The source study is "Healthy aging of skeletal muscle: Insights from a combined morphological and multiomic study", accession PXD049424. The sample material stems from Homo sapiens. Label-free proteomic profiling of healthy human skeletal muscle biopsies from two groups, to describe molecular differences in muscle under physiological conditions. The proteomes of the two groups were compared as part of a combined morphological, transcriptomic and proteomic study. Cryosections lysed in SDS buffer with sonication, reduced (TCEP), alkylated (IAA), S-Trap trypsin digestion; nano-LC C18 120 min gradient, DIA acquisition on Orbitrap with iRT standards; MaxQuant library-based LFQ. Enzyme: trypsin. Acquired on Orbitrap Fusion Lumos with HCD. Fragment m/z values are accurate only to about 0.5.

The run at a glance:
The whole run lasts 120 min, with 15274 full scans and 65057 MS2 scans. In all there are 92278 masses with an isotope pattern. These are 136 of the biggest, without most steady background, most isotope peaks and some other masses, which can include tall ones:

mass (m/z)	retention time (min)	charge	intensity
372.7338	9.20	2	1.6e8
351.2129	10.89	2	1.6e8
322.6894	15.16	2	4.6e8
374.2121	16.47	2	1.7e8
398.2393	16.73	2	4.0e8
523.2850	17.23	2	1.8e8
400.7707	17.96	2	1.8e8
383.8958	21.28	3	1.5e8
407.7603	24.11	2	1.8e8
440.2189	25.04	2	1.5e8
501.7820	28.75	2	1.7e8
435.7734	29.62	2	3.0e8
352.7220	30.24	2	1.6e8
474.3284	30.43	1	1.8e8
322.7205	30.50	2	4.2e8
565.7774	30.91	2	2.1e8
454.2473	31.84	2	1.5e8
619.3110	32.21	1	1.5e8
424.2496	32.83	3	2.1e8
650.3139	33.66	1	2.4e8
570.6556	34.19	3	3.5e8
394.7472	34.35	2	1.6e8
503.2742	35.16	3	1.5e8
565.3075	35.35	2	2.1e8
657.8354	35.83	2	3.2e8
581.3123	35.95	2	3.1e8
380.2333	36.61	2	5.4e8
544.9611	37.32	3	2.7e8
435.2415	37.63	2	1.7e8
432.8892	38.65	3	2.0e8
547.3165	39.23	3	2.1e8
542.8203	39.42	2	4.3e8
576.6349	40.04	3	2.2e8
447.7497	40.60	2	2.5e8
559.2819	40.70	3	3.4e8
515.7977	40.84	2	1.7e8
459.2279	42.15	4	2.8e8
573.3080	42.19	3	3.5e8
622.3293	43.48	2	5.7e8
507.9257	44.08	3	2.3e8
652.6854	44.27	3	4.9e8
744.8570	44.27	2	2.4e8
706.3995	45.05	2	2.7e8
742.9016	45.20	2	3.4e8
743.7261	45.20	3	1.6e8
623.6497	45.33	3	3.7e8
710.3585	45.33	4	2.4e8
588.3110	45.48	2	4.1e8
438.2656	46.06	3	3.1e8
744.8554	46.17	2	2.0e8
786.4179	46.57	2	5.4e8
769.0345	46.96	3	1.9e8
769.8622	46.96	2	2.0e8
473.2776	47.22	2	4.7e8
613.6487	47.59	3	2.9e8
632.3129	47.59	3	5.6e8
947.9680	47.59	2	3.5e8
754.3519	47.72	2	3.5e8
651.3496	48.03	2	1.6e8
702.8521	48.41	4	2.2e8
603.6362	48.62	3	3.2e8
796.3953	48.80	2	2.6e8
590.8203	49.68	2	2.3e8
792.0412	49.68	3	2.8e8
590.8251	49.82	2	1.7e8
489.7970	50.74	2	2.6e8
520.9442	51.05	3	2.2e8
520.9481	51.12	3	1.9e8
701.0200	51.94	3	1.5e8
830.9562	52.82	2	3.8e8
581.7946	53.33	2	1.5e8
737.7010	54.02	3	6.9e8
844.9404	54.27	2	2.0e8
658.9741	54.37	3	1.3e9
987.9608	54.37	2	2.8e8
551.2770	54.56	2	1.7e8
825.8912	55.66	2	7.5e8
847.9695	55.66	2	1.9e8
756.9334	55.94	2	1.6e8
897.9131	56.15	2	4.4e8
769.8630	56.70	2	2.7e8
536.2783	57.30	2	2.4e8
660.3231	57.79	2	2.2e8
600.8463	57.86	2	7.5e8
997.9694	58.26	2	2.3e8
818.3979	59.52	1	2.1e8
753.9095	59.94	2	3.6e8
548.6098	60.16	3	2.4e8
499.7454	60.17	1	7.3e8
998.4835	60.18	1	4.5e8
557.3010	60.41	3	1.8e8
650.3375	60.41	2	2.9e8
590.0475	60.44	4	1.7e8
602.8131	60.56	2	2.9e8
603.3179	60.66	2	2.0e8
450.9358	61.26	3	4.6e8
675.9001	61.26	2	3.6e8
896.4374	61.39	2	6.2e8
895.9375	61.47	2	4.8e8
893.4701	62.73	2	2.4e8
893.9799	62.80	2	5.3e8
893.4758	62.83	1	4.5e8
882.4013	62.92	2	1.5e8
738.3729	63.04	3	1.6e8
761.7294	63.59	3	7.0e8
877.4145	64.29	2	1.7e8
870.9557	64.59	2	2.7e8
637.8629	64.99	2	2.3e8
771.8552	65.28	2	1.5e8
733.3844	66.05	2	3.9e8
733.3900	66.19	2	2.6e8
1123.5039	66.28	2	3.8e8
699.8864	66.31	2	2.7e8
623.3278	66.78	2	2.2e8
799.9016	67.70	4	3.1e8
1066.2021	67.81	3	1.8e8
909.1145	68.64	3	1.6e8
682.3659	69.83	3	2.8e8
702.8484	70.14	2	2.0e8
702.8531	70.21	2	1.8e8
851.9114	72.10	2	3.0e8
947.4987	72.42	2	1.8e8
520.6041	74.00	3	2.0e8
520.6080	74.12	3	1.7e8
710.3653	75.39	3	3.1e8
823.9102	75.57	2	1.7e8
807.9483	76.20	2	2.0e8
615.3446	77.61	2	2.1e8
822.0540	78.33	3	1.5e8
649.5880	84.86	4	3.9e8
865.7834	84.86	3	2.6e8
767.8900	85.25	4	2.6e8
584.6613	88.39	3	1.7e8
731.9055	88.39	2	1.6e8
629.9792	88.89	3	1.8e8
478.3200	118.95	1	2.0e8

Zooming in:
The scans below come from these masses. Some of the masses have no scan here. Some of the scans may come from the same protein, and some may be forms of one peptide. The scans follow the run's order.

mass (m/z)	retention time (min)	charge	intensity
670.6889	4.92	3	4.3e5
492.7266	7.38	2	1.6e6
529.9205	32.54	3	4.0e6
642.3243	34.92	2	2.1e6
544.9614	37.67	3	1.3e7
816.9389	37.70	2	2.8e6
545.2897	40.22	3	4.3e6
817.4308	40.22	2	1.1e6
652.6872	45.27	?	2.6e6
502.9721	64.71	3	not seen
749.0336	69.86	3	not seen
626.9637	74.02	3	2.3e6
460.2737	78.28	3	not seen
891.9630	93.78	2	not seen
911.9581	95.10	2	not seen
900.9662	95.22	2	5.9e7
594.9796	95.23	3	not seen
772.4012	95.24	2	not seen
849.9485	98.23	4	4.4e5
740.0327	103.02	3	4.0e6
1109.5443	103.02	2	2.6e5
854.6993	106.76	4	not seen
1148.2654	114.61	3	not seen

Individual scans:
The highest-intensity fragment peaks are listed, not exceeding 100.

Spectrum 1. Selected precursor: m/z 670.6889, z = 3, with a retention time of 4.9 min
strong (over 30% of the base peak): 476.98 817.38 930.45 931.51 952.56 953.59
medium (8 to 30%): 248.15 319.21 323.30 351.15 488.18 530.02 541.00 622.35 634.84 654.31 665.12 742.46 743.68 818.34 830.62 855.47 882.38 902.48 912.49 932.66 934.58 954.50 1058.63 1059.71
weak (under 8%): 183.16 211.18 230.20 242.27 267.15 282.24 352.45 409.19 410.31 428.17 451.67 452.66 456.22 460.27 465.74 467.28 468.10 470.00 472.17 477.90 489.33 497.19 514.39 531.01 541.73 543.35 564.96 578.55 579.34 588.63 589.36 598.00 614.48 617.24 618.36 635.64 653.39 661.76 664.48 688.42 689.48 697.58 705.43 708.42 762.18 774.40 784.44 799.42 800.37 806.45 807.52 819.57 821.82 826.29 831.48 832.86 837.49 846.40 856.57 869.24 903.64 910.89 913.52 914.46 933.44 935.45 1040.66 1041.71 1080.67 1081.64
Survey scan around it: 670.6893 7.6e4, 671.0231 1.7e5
Annotated peaks:
952.56,y9
953.59,y9+i
476.98,y9²⁺
930.45,b8
817.38,b7
1058.63,b9
530.02,b9²⁺
742.46,y7
818.34,b7+i
855.47,y8
830.62,y15²⁺
882.38,b16²⁺
351.15,b3
912.49,b8-H2O
1059.71,b9+i
248.15,y2
654.31,y6-NH3
541.00,y10²⁺
319.21,y3
902.48,a8
622.35,b17³⁺
634.84,b11²⁺
488.18,b4
617.24,b5
543.35,y5
1080.67,y10
456.22,y4
856.57,y8+i
230.20,y2-H2O
846.40,b15²⁺
Candidate sequences:
- (fo)-KGHHEAEIKPLAQSHATK 45%
- (fo)-KGHHEAELKPLAQSHATK 45%
Mass alone cannot separate the I and L versions.
Protein: Myoglobin (MB, P02144)

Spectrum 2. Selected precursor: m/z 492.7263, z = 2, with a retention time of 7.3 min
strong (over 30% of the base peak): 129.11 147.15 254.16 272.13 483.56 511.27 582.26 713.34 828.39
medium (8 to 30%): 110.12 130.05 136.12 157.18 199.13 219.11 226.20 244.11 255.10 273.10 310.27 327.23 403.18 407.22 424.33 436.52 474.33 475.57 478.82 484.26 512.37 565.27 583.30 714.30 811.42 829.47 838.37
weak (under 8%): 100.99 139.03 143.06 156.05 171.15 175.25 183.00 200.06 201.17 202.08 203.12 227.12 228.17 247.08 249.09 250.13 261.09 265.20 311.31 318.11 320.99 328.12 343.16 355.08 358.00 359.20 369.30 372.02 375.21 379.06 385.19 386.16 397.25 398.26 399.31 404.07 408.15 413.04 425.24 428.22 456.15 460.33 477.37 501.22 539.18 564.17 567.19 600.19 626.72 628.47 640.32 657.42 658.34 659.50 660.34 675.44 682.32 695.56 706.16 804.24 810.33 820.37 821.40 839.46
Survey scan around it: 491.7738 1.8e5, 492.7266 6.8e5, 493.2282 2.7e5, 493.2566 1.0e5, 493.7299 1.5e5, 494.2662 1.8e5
Annotated peaks:
129.11,a1
582.26,y5
272.13,b2
713.34,y6
511.27,y4
254.16,b2-H2O
147.15,y1
483.56,parent-H2O²⁺
828.39,y7
310.27,y2
136.12,imm. Y
583.30,y5+i
714.30,y6+i
829.47,y7+i
403.18,b3
424.33,y3
474.33,b4
512.37,y4+i
565.27,y5-NH3
157.18,b1
838.37,b7
407.22,y3-NH3
244.11,a2
658.34,b6-NH3
821.40,b7-NH3
385.19,b3-H2O
375.21,a3
820.37,b7-H2O
839.46,b7+i
425.24,y3+i
Candidate sequences:
- (fo)-KDMASNYK 90%
Protein: Myoglobin (MB, P02144)

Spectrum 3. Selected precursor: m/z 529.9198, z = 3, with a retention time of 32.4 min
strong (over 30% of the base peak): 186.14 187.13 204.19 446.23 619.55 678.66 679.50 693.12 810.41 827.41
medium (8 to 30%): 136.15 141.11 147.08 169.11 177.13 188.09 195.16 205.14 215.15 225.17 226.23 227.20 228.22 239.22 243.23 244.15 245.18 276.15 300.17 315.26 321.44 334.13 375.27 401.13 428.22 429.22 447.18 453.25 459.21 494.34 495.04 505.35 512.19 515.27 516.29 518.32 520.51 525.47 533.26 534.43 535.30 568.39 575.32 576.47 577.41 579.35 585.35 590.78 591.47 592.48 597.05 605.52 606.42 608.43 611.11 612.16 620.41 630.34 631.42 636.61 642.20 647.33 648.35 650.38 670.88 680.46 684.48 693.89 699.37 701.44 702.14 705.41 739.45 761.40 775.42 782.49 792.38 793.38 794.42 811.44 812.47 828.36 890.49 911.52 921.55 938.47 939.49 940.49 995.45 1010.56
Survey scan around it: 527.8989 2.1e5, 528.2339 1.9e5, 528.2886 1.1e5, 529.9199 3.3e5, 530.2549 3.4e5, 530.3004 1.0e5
Annotated peaks:
187.13,y2-NH3
619.55,b11²⁺
810.41,b7
186.14,y2-H2O
204.19,y2
693.12,b12²⁺
446.23,b4
244.15,b2
534.43,b9²⁺
136.15,imm. Y
811.44,b7+i
533.26,b5
375.27,b3
647.33,b6
590.78,b10²⁺
938.47,b8
515.27,b5-H2O
650.38,y6
Candidate sequences:
- KDMASNYKELGFQG 99%
Protein: Myoglobin (MB, P02144)

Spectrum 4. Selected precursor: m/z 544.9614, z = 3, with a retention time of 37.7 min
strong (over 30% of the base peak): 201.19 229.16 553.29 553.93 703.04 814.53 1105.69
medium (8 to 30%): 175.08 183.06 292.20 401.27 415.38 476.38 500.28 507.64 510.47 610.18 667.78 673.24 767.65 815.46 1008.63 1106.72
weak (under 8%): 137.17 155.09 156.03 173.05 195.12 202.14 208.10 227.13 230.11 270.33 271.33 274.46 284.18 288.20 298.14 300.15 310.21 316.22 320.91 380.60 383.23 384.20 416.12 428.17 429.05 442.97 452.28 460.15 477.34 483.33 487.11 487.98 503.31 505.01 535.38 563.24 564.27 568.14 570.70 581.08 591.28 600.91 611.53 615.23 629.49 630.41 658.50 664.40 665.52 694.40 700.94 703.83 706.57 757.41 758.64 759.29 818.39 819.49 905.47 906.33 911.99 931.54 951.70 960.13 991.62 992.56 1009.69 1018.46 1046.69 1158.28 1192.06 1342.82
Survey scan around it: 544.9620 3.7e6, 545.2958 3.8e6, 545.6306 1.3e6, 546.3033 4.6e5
Annotated peaks:
553.29,y10²⁺
201.19,a2
229.16,b2
1105.69,y10
703.04,y13²⁺
814.53,y7
610.18,y11²⁺
476.38,y8²⁺
767.65,y14²⁺
815.46,y7+i
1106.72,y10+i
510.47,b5-H2O
500.28,y4
667.78,y12²⁺
1008.63,y9
175.08,y1
673.24,b13²⁺
401.27,y3
415.38,b4
629.49,y5
951.70,y8
757.41,y6
505.01,y9²⁺
1009.69,y9+i
288.20,y2
383.23,y3-H2O
300.15,b3
483.33,y4-NH3
Candidate sequences:
- VEADIPGHGQEVLIR 99%
Protein: Myoglobin (MB, P02144)

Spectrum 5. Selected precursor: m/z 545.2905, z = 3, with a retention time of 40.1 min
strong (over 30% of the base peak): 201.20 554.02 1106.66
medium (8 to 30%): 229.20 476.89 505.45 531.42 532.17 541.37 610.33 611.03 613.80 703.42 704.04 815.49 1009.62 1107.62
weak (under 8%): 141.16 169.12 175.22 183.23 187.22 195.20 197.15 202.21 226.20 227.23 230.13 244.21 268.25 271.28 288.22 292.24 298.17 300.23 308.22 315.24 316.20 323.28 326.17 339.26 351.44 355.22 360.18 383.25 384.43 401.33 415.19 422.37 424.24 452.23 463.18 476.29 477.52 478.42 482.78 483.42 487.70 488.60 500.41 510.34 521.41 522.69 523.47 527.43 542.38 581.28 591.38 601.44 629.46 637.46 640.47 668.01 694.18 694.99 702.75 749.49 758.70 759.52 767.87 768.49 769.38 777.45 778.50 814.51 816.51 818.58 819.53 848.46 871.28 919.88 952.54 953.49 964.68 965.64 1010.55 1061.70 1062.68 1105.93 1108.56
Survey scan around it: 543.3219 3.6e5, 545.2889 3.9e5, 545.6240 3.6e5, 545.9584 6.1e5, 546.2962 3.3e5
Relative to scan 4, this peptide measures about 0.99 Da heavier. Shared peaks include scan 4's y1, y3, y4, y5, y9²⁺, y11²⁺, y12²⁺ and y13²⁺.
Annotated peaks:
554.02,y10²⁺
201.20,a2
1106.66,y10
229.20,b2
815.49,y7
476.89,y8²⁺
703.42,y13²⁺
1107.62,y10+i
610.33,y11²⁺
1009.62,y9
505.45,y9²⁺
816.51,y7+i
300.23,b3
401.33,y3
175.22,y1
668.01,y12²⁺
952.54,y8
500.41,y4
1010.55,y9+i
415.19,b4
629.46,y5
510.34,b5-H2O
271.28,y2-NH3
953.49,y8+i
Candidate sequences:
- VEADIPGHGQ(deam)EVLIR 98%
Protein: Myoglobin (MB, P02144)

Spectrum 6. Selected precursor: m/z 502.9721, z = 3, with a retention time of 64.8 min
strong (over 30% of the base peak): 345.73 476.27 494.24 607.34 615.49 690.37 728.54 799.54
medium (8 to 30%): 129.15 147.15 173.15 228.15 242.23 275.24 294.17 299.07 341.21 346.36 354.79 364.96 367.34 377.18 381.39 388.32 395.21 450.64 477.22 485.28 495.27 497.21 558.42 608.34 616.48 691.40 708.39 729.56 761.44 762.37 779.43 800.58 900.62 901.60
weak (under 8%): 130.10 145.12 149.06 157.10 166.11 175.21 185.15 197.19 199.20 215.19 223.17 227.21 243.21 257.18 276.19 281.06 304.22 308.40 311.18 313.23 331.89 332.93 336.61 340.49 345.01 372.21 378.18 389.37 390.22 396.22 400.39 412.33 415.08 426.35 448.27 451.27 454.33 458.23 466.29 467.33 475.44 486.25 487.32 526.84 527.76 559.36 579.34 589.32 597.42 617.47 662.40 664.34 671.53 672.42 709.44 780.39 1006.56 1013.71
Annotated peaks:
615.49,y6
476.27,b5-H2O
728.54,y7
494.24,b5
690.37,b7-H2O
345.73,b7-H2O²⁺
607.34,b6
799.54,y8
900.62,y9
761.44,b8-H2O
616.48,y6+i
377.18,b4-H2O
381.39,b8-H2O²⁺
395.21,b4
354.79,b7²⁺
364.96,y7²⁺
129.15,y1-H2O
275.24,y2
729.56,y7+i
558.42,y5
691.40,b7-H2O+i
800.58,y8+i
901.60,y9+i
708.39,b7
497.21,parent-H2O³⁺
388.32,y3
477.22,b5-H2O+i
762.37,b8-H2O+i
495.27,b5+i
147.15,y1
608.34,b6+i
294.17,b3
779.43,b8
400.39,y8²⁺
166.11,b1
559.36,y5+i
223.17,b2
589.32,b6-H2O
780.39,b8+i
390.22,b8²⁺
597.42,y6-H2O
378.18,b4-H2O+i
1006.56,b11
709.44,b7+i
389.37,y3+i
1013.71,y10
671.53,y14²⁺
396.22,b4+i
Candidate sequences:
- (fo)-HGATVLTALGGILKK 75%
Protein: Myoglobin (MB, P02144), if the peptide is right

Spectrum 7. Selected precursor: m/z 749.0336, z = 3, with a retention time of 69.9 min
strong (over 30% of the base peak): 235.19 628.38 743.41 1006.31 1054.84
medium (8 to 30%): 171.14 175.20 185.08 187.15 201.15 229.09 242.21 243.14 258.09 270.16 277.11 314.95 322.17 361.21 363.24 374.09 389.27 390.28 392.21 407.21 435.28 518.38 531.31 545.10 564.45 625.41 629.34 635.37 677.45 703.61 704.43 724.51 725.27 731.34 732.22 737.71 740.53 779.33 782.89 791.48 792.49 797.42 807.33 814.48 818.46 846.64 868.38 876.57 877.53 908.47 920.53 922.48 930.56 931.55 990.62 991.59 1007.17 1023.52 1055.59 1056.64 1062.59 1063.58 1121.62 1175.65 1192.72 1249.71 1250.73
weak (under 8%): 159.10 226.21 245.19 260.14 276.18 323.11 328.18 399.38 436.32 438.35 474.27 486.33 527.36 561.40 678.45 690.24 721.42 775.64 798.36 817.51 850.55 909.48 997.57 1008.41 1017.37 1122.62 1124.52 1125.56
Annotated peaks:
743.41,parent-H2O³⁺
628.38,b13²⁺
235.19,b2
1006.31,y19²⁺
1054.84,y20²⁺
322.17,y2
175.20,y1
990.62,y8
435.28,y3
677.45,y5
725.27,y13²⁺
1249.71,y11
991.59,y8+i
1121.62,y9
564.45,y4
876.57,y7
868.38,b9
625.41,y11²⁺
407.21,b4
779.33,b8-H2O
797.42,b8
1175.65,y10-NH3
782.89,y14²⁺
740.53,b15-H2O²⁺
846.64,y16²⁺
1192.72,y10
436.32,y3+i
527.36,b11²⁺
678.45,y5+i
1124.52,b12
1122.62,y9+i
399.38,b8²⁺
Candidate sequences:
- HPGDFGADAQGAMNKALELFR 99%
Protein: Myoglobin (MB, P02144)

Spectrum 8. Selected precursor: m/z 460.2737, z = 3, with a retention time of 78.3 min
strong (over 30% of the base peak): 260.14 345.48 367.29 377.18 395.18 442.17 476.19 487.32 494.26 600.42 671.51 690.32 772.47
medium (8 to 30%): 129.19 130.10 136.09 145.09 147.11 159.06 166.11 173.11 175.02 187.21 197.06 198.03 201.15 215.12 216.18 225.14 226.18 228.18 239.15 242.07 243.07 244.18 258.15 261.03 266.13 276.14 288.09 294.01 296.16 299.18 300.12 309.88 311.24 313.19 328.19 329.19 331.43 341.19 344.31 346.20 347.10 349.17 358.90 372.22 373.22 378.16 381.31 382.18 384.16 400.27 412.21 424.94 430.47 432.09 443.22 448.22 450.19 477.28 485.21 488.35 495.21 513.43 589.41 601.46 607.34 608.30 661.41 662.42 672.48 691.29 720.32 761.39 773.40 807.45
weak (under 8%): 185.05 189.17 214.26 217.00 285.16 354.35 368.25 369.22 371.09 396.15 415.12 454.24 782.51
Annotated peaks:
476.19,b5-H2O
487.32,y5
377.18,b4-H2O
600.42,y6
395.18,b4
772.47,y8
260.14,y2
671.51,y7
494.26,b5
690.32,b7-H2O
477.28,b5-H2O+i
147.11,y1
773.40,y8+i
607.34,b6 or y13²⁺
488.35,y5+i
495.21,b5+i
601.46,y6+i
378.16,b4-H2O+i
691.29,b7-H2O+i
266.13,a3
166.11,b1
276.14,b3-H2O
454.24,parent-H2O³⁺
396.15,b4+i
Candidate sequences:
- (fo)-HGATVLTALGGILK 85%
Protein: Myoglobin (MB, P02144)

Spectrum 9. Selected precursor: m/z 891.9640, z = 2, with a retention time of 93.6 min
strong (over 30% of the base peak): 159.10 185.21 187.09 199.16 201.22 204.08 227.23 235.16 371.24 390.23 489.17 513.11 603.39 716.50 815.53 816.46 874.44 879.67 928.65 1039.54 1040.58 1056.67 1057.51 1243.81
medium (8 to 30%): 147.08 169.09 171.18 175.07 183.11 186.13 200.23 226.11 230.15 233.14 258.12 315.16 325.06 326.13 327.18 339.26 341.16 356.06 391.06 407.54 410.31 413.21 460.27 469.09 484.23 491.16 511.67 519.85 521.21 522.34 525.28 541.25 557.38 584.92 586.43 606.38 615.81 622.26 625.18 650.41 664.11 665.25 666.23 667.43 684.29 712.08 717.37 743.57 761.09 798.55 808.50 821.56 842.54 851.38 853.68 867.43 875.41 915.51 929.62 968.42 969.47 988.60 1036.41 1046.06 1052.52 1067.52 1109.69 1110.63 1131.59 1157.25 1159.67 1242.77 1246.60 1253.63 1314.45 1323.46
Annotated peaks:
390.23,y3
716.50,y6
928.65,y8
159.10,imm. W
815.53,y7
603.39,y5
1056.67,y9
204.08,y2
489.17,y4
391.06,y3+i
171.18,b2
147.08,y1
968.42,b9
258.12,b3
327.18,a4
717.37,y6+i
1242.77,y10
1067.52,b10
929.62,y8+i
230.15,a3
541.25,b6
Candidate sequences:
- GLSD(-h2o)GEWQLVLNVWGK 50%
- GLSDGE(-h2o)WQLVLNVWGK 35%
These differ only in where the modification sits.
Protein: Myoglobin (MB, P02144)

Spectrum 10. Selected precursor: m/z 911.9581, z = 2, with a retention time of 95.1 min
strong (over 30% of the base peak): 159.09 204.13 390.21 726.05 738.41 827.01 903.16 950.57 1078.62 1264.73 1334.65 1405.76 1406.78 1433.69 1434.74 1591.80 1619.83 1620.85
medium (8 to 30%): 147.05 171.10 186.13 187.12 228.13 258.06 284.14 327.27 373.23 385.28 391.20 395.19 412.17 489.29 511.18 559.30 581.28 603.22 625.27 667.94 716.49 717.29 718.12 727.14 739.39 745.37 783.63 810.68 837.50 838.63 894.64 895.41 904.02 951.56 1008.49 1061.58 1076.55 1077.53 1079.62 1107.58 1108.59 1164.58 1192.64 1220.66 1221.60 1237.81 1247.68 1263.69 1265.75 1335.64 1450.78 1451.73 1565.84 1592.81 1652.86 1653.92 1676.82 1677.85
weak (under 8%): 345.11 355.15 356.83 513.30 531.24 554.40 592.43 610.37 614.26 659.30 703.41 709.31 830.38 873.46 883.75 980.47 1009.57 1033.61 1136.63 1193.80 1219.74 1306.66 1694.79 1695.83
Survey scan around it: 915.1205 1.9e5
Annotated peaks: nothing assigned
Candidate sequences: not identified

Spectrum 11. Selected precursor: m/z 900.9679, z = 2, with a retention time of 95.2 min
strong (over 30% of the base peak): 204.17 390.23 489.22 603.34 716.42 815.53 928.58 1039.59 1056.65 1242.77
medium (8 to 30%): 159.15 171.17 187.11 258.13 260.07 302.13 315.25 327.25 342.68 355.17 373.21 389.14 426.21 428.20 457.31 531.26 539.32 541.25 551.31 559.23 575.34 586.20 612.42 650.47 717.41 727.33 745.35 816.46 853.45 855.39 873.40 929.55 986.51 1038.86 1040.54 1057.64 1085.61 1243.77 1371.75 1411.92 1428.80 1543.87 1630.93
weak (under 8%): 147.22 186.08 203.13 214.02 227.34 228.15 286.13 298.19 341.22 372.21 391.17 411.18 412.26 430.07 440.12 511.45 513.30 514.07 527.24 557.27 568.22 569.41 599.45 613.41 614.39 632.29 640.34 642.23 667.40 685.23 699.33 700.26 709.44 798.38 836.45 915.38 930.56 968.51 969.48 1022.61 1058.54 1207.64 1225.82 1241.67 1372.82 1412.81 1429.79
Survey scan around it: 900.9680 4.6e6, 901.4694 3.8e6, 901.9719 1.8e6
Annotated peaks:
390.23,y3
716.42,y6
1242.77,y10
928.58,y8
1056.65,y9
815.53,y7
204.17,y2
603.34,y5
1039.59,y9-NH3
489.22,y4
159.15,imm. W
1243.77,y10+i
171.17,b2
816.46,y7+i
373.21,b4
717.41,y6+i
541.25,b6-H2O
1428.80,y12
1057.64,y9+i
929.55,y8+i
559.23,b6
355.17,b4-H2O
986.51,b9
1040.54,y9-NH3+i
1543.87,y13
187.11,y2-NH3
531.26,a6
1630.93,y14
258.13,b3
727.33,b7-H2O
745.35,b7
855.39,b8-H2O
1371.75,y11
873.40,b8
1085.61,b10
1372.82,y11+i
412.26,b5-H2O
391.17,y3+i
1429.79,y12+i
798.38,y7-NH3
147.22,y1
699.33,y6-NH3
372.21,y3-H2O
969.48,b9-NH3
186.08,y2-H2O
968.51,b9-H2O
Candidate sequences:
- GLSDGEWQLVLNVWGK 99%
Protein: Myoglobin (MB, P02144)

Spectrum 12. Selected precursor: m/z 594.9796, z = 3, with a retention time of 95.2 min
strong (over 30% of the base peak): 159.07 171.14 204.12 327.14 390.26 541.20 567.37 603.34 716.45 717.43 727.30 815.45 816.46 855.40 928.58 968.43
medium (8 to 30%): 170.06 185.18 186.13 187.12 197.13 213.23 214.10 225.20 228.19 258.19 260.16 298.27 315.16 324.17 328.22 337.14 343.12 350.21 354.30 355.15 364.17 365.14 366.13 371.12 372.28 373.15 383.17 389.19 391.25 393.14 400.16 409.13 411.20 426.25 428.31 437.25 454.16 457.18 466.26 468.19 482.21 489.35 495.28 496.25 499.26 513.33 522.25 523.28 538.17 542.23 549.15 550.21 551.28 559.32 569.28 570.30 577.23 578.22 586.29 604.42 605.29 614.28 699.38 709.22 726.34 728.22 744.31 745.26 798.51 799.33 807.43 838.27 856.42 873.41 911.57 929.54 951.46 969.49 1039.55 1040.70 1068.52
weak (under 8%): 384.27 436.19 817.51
Annotated peaks: nothing assigned
Candidate sequences: unknown

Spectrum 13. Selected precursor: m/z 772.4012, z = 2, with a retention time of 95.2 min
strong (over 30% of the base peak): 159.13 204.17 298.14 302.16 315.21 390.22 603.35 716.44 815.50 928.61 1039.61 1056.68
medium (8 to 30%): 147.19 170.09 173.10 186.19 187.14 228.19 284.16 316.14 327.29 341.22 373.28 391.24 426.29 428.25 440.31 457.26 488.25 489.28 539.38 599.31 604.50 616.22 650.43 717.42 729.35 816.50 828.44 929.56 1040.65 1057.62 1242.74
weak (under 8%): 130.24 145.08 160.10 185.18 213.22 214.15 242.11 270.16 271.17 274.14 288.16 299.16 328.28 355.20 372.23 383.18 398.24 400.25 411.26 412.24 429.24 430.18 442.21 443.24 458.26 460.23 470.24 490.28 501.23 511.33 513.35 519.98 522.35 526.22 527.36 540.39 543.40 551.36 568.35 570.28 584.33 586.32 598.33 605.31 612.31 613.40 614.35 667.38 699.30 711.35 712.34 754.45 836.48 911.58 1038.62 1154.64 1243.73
Relative to scan 11, this peptide measures about 257.13 Da lighter. Shared peaks include that scan's y3, y4, y5, y6, y7, y8, y9 and y10. Moved by the same mass: scan 11's b6 to 302.16 (b3 here), b7 to 488.25 (b4 here), b8 to 616.22 (b5 here), b9 to 729.35 (b6 here), b10 to 828.44 (b7 here).
Annotated peaks:
159.13,imm. W
390.22,y3
928.61,y8
815.50,y7
716.44,y6
302.16,b3
204.17,y2
1056.68,y9
603.35,y5
1039.61,y9-NH3
929.56,y8+i
489.28,y4
488.25,b4
816.50,y7+i
187.14,y2-NH3
729.35,b6
717.42,y6+i
173.10,b2
1057.62,y9+i
616.22,b5
604.50,y5+i
1040.65,y9-NH3+i
1242.74,y10
373.28,y3-NH3
186.19,y2-H2O
599.31,b5-NH3
147.19,y1
391.24,y3+i
284.16,b3-H2O
828.44,b7
460.23,a4
274.14,a3
470.24,b4-H2O
1243.73,y10+i
712.34,b6-NH3
598.33,b5-H2O
586.32,y5-NH3
711.35,b6-H2O
490.28,y4+i
1154.64,b10
911.58,y8-NH3
372.23,y3-H2O
145.08,a2
Candidate sequences:
- DGEWQLVLNVWGK 99%
Protein: Myoglobin (MB, P02144)

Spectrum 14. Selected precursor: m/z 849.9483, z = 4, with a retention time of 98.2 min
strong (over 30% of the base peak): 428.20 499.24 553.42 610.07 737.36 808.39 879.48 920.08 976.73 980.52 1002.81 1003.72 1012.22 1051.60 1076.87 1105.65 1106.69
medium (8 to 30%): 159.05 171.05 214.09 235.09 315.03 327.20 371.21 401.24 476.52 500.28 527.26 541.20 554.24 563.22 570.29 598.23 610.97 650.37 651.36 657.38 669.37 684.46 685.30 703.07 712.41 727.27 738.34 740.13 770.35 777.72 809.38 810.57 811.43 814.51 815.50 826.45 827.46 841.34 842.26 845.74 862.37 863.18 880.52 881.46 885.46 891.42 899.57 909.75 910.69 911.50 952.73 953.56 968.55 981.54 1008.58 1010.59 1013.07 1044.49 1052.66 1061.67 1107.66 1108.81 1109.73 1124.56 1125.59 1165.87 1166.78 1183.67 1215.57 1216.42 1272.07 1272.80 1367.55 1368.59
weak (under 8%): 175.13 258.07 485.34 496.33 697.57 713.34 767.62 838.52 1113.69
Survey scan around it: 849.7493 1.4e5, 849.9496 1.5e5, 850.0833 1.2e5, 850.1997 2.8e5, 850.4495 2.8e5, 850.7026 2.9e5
Relative to scan 4, this peptide measures about 1763.90 Da heavier. The peaks in common include scan 4's y7, y8²⁺, y9, y10, y10²⁺, y11²⁺, y13²⁺ and y14²⁺.
Annotated peaks:
553.42,y10²⁺
1105.65,y10
1002.81,y18²⁺
1106.69,y10+i
610.07,y11²⁺
428.20,b8²⁺
1165.87,y21²⁺
476.52,y8²⁺
814.51,y7
777.72,y21³⁺
845.74,parent-H2O⁴⁺
159.05,imm. W
909.75,y17²⁺
171.05,b2
727.27,b7
1272.07,y23²⁺
1008.58,y9
815.50,y7+i
541.20,b6
703.07,y13²⁺
968.55,b9
401.24,y3
838.52,b8-NH3
175.13,y1
767.62,y14²⁺
697.57,b13²⁺
258.07,b3
Candidate sequences:
- GLSD(-h2o)GEWQLVLNVWGKVEADIPGHGQEVLIR 60%
- GLSDGE(-h2o)WQLVLNVWGKVEADIPGHGQEVLIR 20%
- GLS(-h2o)DGEWQLVLNVWGKVEADIPGHGQEVLIR 5%
These differ only in where the modification sits.
Protein: Myoglobin (MB, P02144)

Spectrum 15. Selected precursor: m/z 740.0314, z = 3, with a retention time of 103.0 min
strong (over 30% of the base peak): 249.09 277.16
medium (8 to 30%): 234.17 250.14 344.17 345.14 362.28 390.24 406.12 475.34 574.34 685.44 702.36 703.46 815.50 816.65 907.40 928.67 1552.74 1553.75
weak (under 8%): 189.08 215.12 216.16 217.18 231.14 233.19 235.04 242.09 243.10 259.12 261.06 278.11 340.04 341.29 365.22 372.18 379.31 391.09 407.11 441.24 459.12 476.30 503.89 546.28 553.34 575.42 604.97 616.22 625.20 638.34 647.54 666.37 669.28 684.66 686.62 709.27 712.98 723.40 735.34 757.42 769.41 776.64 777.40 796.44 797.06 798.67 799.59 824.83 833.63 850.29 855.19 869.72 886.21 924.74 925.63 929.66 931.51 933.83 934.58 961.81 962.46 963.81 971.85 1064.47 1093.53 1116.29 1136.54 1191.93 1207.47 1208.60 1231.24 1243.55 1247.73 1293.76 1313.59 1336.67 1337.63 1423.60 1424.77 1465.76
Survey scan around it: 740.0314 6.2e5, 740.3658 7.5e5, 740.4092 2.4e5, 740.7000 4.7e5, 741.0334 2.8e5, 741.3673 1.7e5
Annotated peaks:
249.09,a2
277.16,b2
475.34,y4
702.36,y6 or b9²⁺
815.50,y7
574.34,y5
234.17,y2
685.44,y6-NH3
406.12,b3
928.67,y8
362.28,y3
816.65,y7+i
344.17,y3-H2O
1552.74,y11
907.40,y13²⁺
1553.75,y11+i
1336.67,y9
476.30,y4+i
553.34,b4
1337.63,y9+i
575.42,y5+i
929.66,y8+i
1465.76,y10
216.16,y2-H2O
686.62,y6-NH3+i
735.34,b6-H2O
666.37,b5
259.12,b2-H2O
Candidate sequences:
- YLEFISEC(gsh)IIQVLQSK 90%
Protein: Myoglobin (MB, P02144)

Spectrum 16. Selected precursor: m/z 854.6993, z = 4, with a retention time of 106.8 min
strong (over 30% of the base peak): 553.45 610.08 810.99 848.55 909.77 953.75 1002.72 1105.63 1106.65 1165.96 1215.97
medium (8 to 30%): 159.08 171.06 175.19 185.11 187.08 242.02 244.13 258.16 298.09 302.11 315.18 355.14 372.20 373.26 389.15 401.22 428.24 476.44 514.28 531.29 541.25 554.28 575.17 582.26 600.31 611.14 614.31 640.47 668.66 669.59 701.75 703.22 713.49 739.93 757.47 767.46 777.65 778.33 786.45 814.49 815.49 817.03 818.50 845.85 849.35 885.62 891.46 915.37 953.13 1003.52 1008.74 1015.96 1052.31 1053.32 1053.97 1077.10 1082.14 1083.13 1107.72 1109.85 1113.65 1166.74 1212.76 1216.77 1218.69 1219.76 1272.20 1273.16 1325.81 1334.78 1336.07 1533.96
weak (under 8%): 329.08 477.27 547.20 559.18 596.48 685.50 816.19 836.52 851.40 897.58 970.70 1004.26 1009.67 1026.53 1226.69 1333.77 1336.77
Against scan 5, this peptide measures about 1781.92 Da heavier. Shared peaks include that scan's y1, y3, y8²⁺ and y11²⁺.
Annotated peaks:
1105.63,y10
553.45,y10²⁺
1106.65,y10+i
610.08,y11²⁺
1215.97,y22²⁺
810.99,y22³⁺
848.55,y23³⁺
1002.72,y18²⁺
909.77,y17²⁺
1165.96,y21²⁺
171.06,b2
1109.85,y20²⁺
814.49,y7
891.46,y24³⁺
315.18,y5²⁺
1052.31,y19²⁺
817.03,y15²⁺
159.08,imm. W
1272.20,y23²⁺
815.49,y7+i
767.46,y14²⁺
373.26,b4
258.16,b3
175.19,y1
541.25,b6-H2O
476.44,y8²⁺
1533.96,y14
1008.74,y9
1218.69,y11
1219.76,y11+i
401.22,y3
355.14,b4-H2O
757.47,y6
531.29,a6
559.18,b6
1009.67,y9+i
1333.77,y12
Candidate sequences:
- GLSDGEWQLVLN(deam)VWGKVEADIPGHGQEVLIR 80%
Protein: Myoglobin (MB, P02144), if the peptide is right

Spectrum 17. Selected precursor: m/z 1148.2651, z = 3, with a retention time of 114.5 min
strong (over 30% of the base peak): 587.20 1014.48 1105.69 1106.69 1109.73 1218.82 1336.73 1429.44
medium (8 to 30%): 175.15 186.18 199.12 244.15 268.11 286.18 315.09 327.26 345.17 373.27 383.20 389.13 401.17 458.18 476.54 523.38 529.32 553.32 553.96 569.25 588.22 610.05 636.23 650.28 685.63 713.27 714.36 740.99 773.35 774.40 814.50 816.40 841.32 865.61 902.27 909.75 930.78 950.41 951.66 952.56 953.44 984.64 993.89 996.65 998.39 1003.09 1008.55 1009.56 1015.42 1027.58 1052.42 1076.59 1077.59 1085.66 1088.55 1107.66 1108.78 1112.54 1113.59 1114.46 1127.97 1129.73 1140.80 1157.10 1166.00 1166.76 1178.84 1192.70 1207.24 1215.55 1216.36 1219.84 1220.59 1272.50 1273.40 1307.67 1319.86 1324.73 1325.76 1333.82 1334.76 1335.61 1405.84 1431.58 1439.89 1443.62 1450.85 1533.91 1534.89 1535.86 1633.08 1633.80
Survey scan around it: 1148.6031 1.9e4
Compared with scan 4, the neutral mass is about 1809.91 Da heavier. The peaks in common include scan 4's y1, y7, y8, y8²⁺, y9, y10, y10²⁺ and y11²⁺.
Annotated peaks:
1105.69,y10
587.20,b6
1218.82,y11
1014.48,b9
553.32,y10²⁺
1015.42,b9+i
458.18,b5
1166.00,y21²⁺
610.05,y11²⁺
401.17,b4
773.35,b7
1219.84,y11+i
1113.59,b10
814.50,y7
383.20,b4-H2O
588.22,b6+i
1439.89,b13
1008.55,y9
1114.46,b10+i
286.18,b3
909.75,y17²⁺
199.12,b2
1333.82,y12
774.40,b7+i
569.25,b6-H2O
951.66,y8
476.54,y8²⁺
268.11,b3-H2O
1533.91,y14
175.15,y1
Candidate sequences:
- (fo)-GLSDGEWQLVLNVWGKVEADIPGHGQEVLIR 90%
Protein: Myoglobin (MB, P02144)

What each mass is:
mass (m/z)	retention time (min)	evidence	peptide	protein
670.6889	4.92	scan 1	(fo)-KGHHEAEIKPLAQSHATK (I or L uncertain)	MB
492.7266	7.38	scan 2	(fo)-KDMASNYK	MB
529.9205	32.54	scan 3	KDMASNYKELGFQG	MB
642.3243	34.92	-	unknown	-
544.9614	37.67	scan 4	VEADIPGHGQEVLIR	MB
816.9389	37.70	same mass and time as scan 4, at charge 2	VEADIPGHGQEVLIR	MB
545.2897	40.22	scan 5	VEADIPGHGQ(deam)EVLIR	MB
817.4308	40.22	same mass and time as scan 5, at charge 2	VEADIPGHGQ(deam)EVLIR	MB
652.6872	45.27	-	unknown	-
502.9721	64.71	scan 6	(fo)-HGATVLTALGGILKK (uncertain)	MB, if the peptide is right
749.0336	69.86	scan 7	HPGDFGADAQGAMNKALELFR	MB
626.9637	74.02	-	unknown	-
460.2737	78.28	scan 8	(fo)-HGATVLTALGGILK	MB
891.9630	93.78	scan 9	GLSD(-h2o)GEWQLVLNVWGK (site uncertain)	MB
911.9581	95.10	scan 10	unknown	-
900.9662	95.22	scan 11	GLSDGEWQLVLNVWGK	MB
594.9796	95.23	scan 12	unknown	-
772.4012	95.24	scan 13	DGEWQLVLNVWGK	MB
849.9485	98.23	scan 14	GLSD(-h2o)GEWQLVLNVWGKVEADIPGHGQEVLIR (site uncertain)	MB
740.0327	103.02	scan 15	YLEFISEC(gsh)IIQVLQSK	MB
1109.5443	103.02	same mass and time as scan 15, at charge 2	YLEFISEC(gsh)IIQVLQSK	MB
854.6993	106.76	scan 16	GLSDGEWQLVLN(deam)VWGKVEADIPGHGQEVLIR (uncertain)	MB, if the peptide is right
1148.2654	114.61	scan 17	(fo)-GLSDGEWQLVLNVWGKVEADIPGHGQEVLIR	MB

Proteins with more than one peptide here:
- Scans 1, 2, 3, 4, 5, 7, 8, 9, 11, 13, 14, 15 and 17: 10 peptides of Myoglobin (MB, P02144). These scans cover residues 2-32, 65-78, 80-97 and 104-154 of its 154 residues. Scans 6 and 16 may belong here too.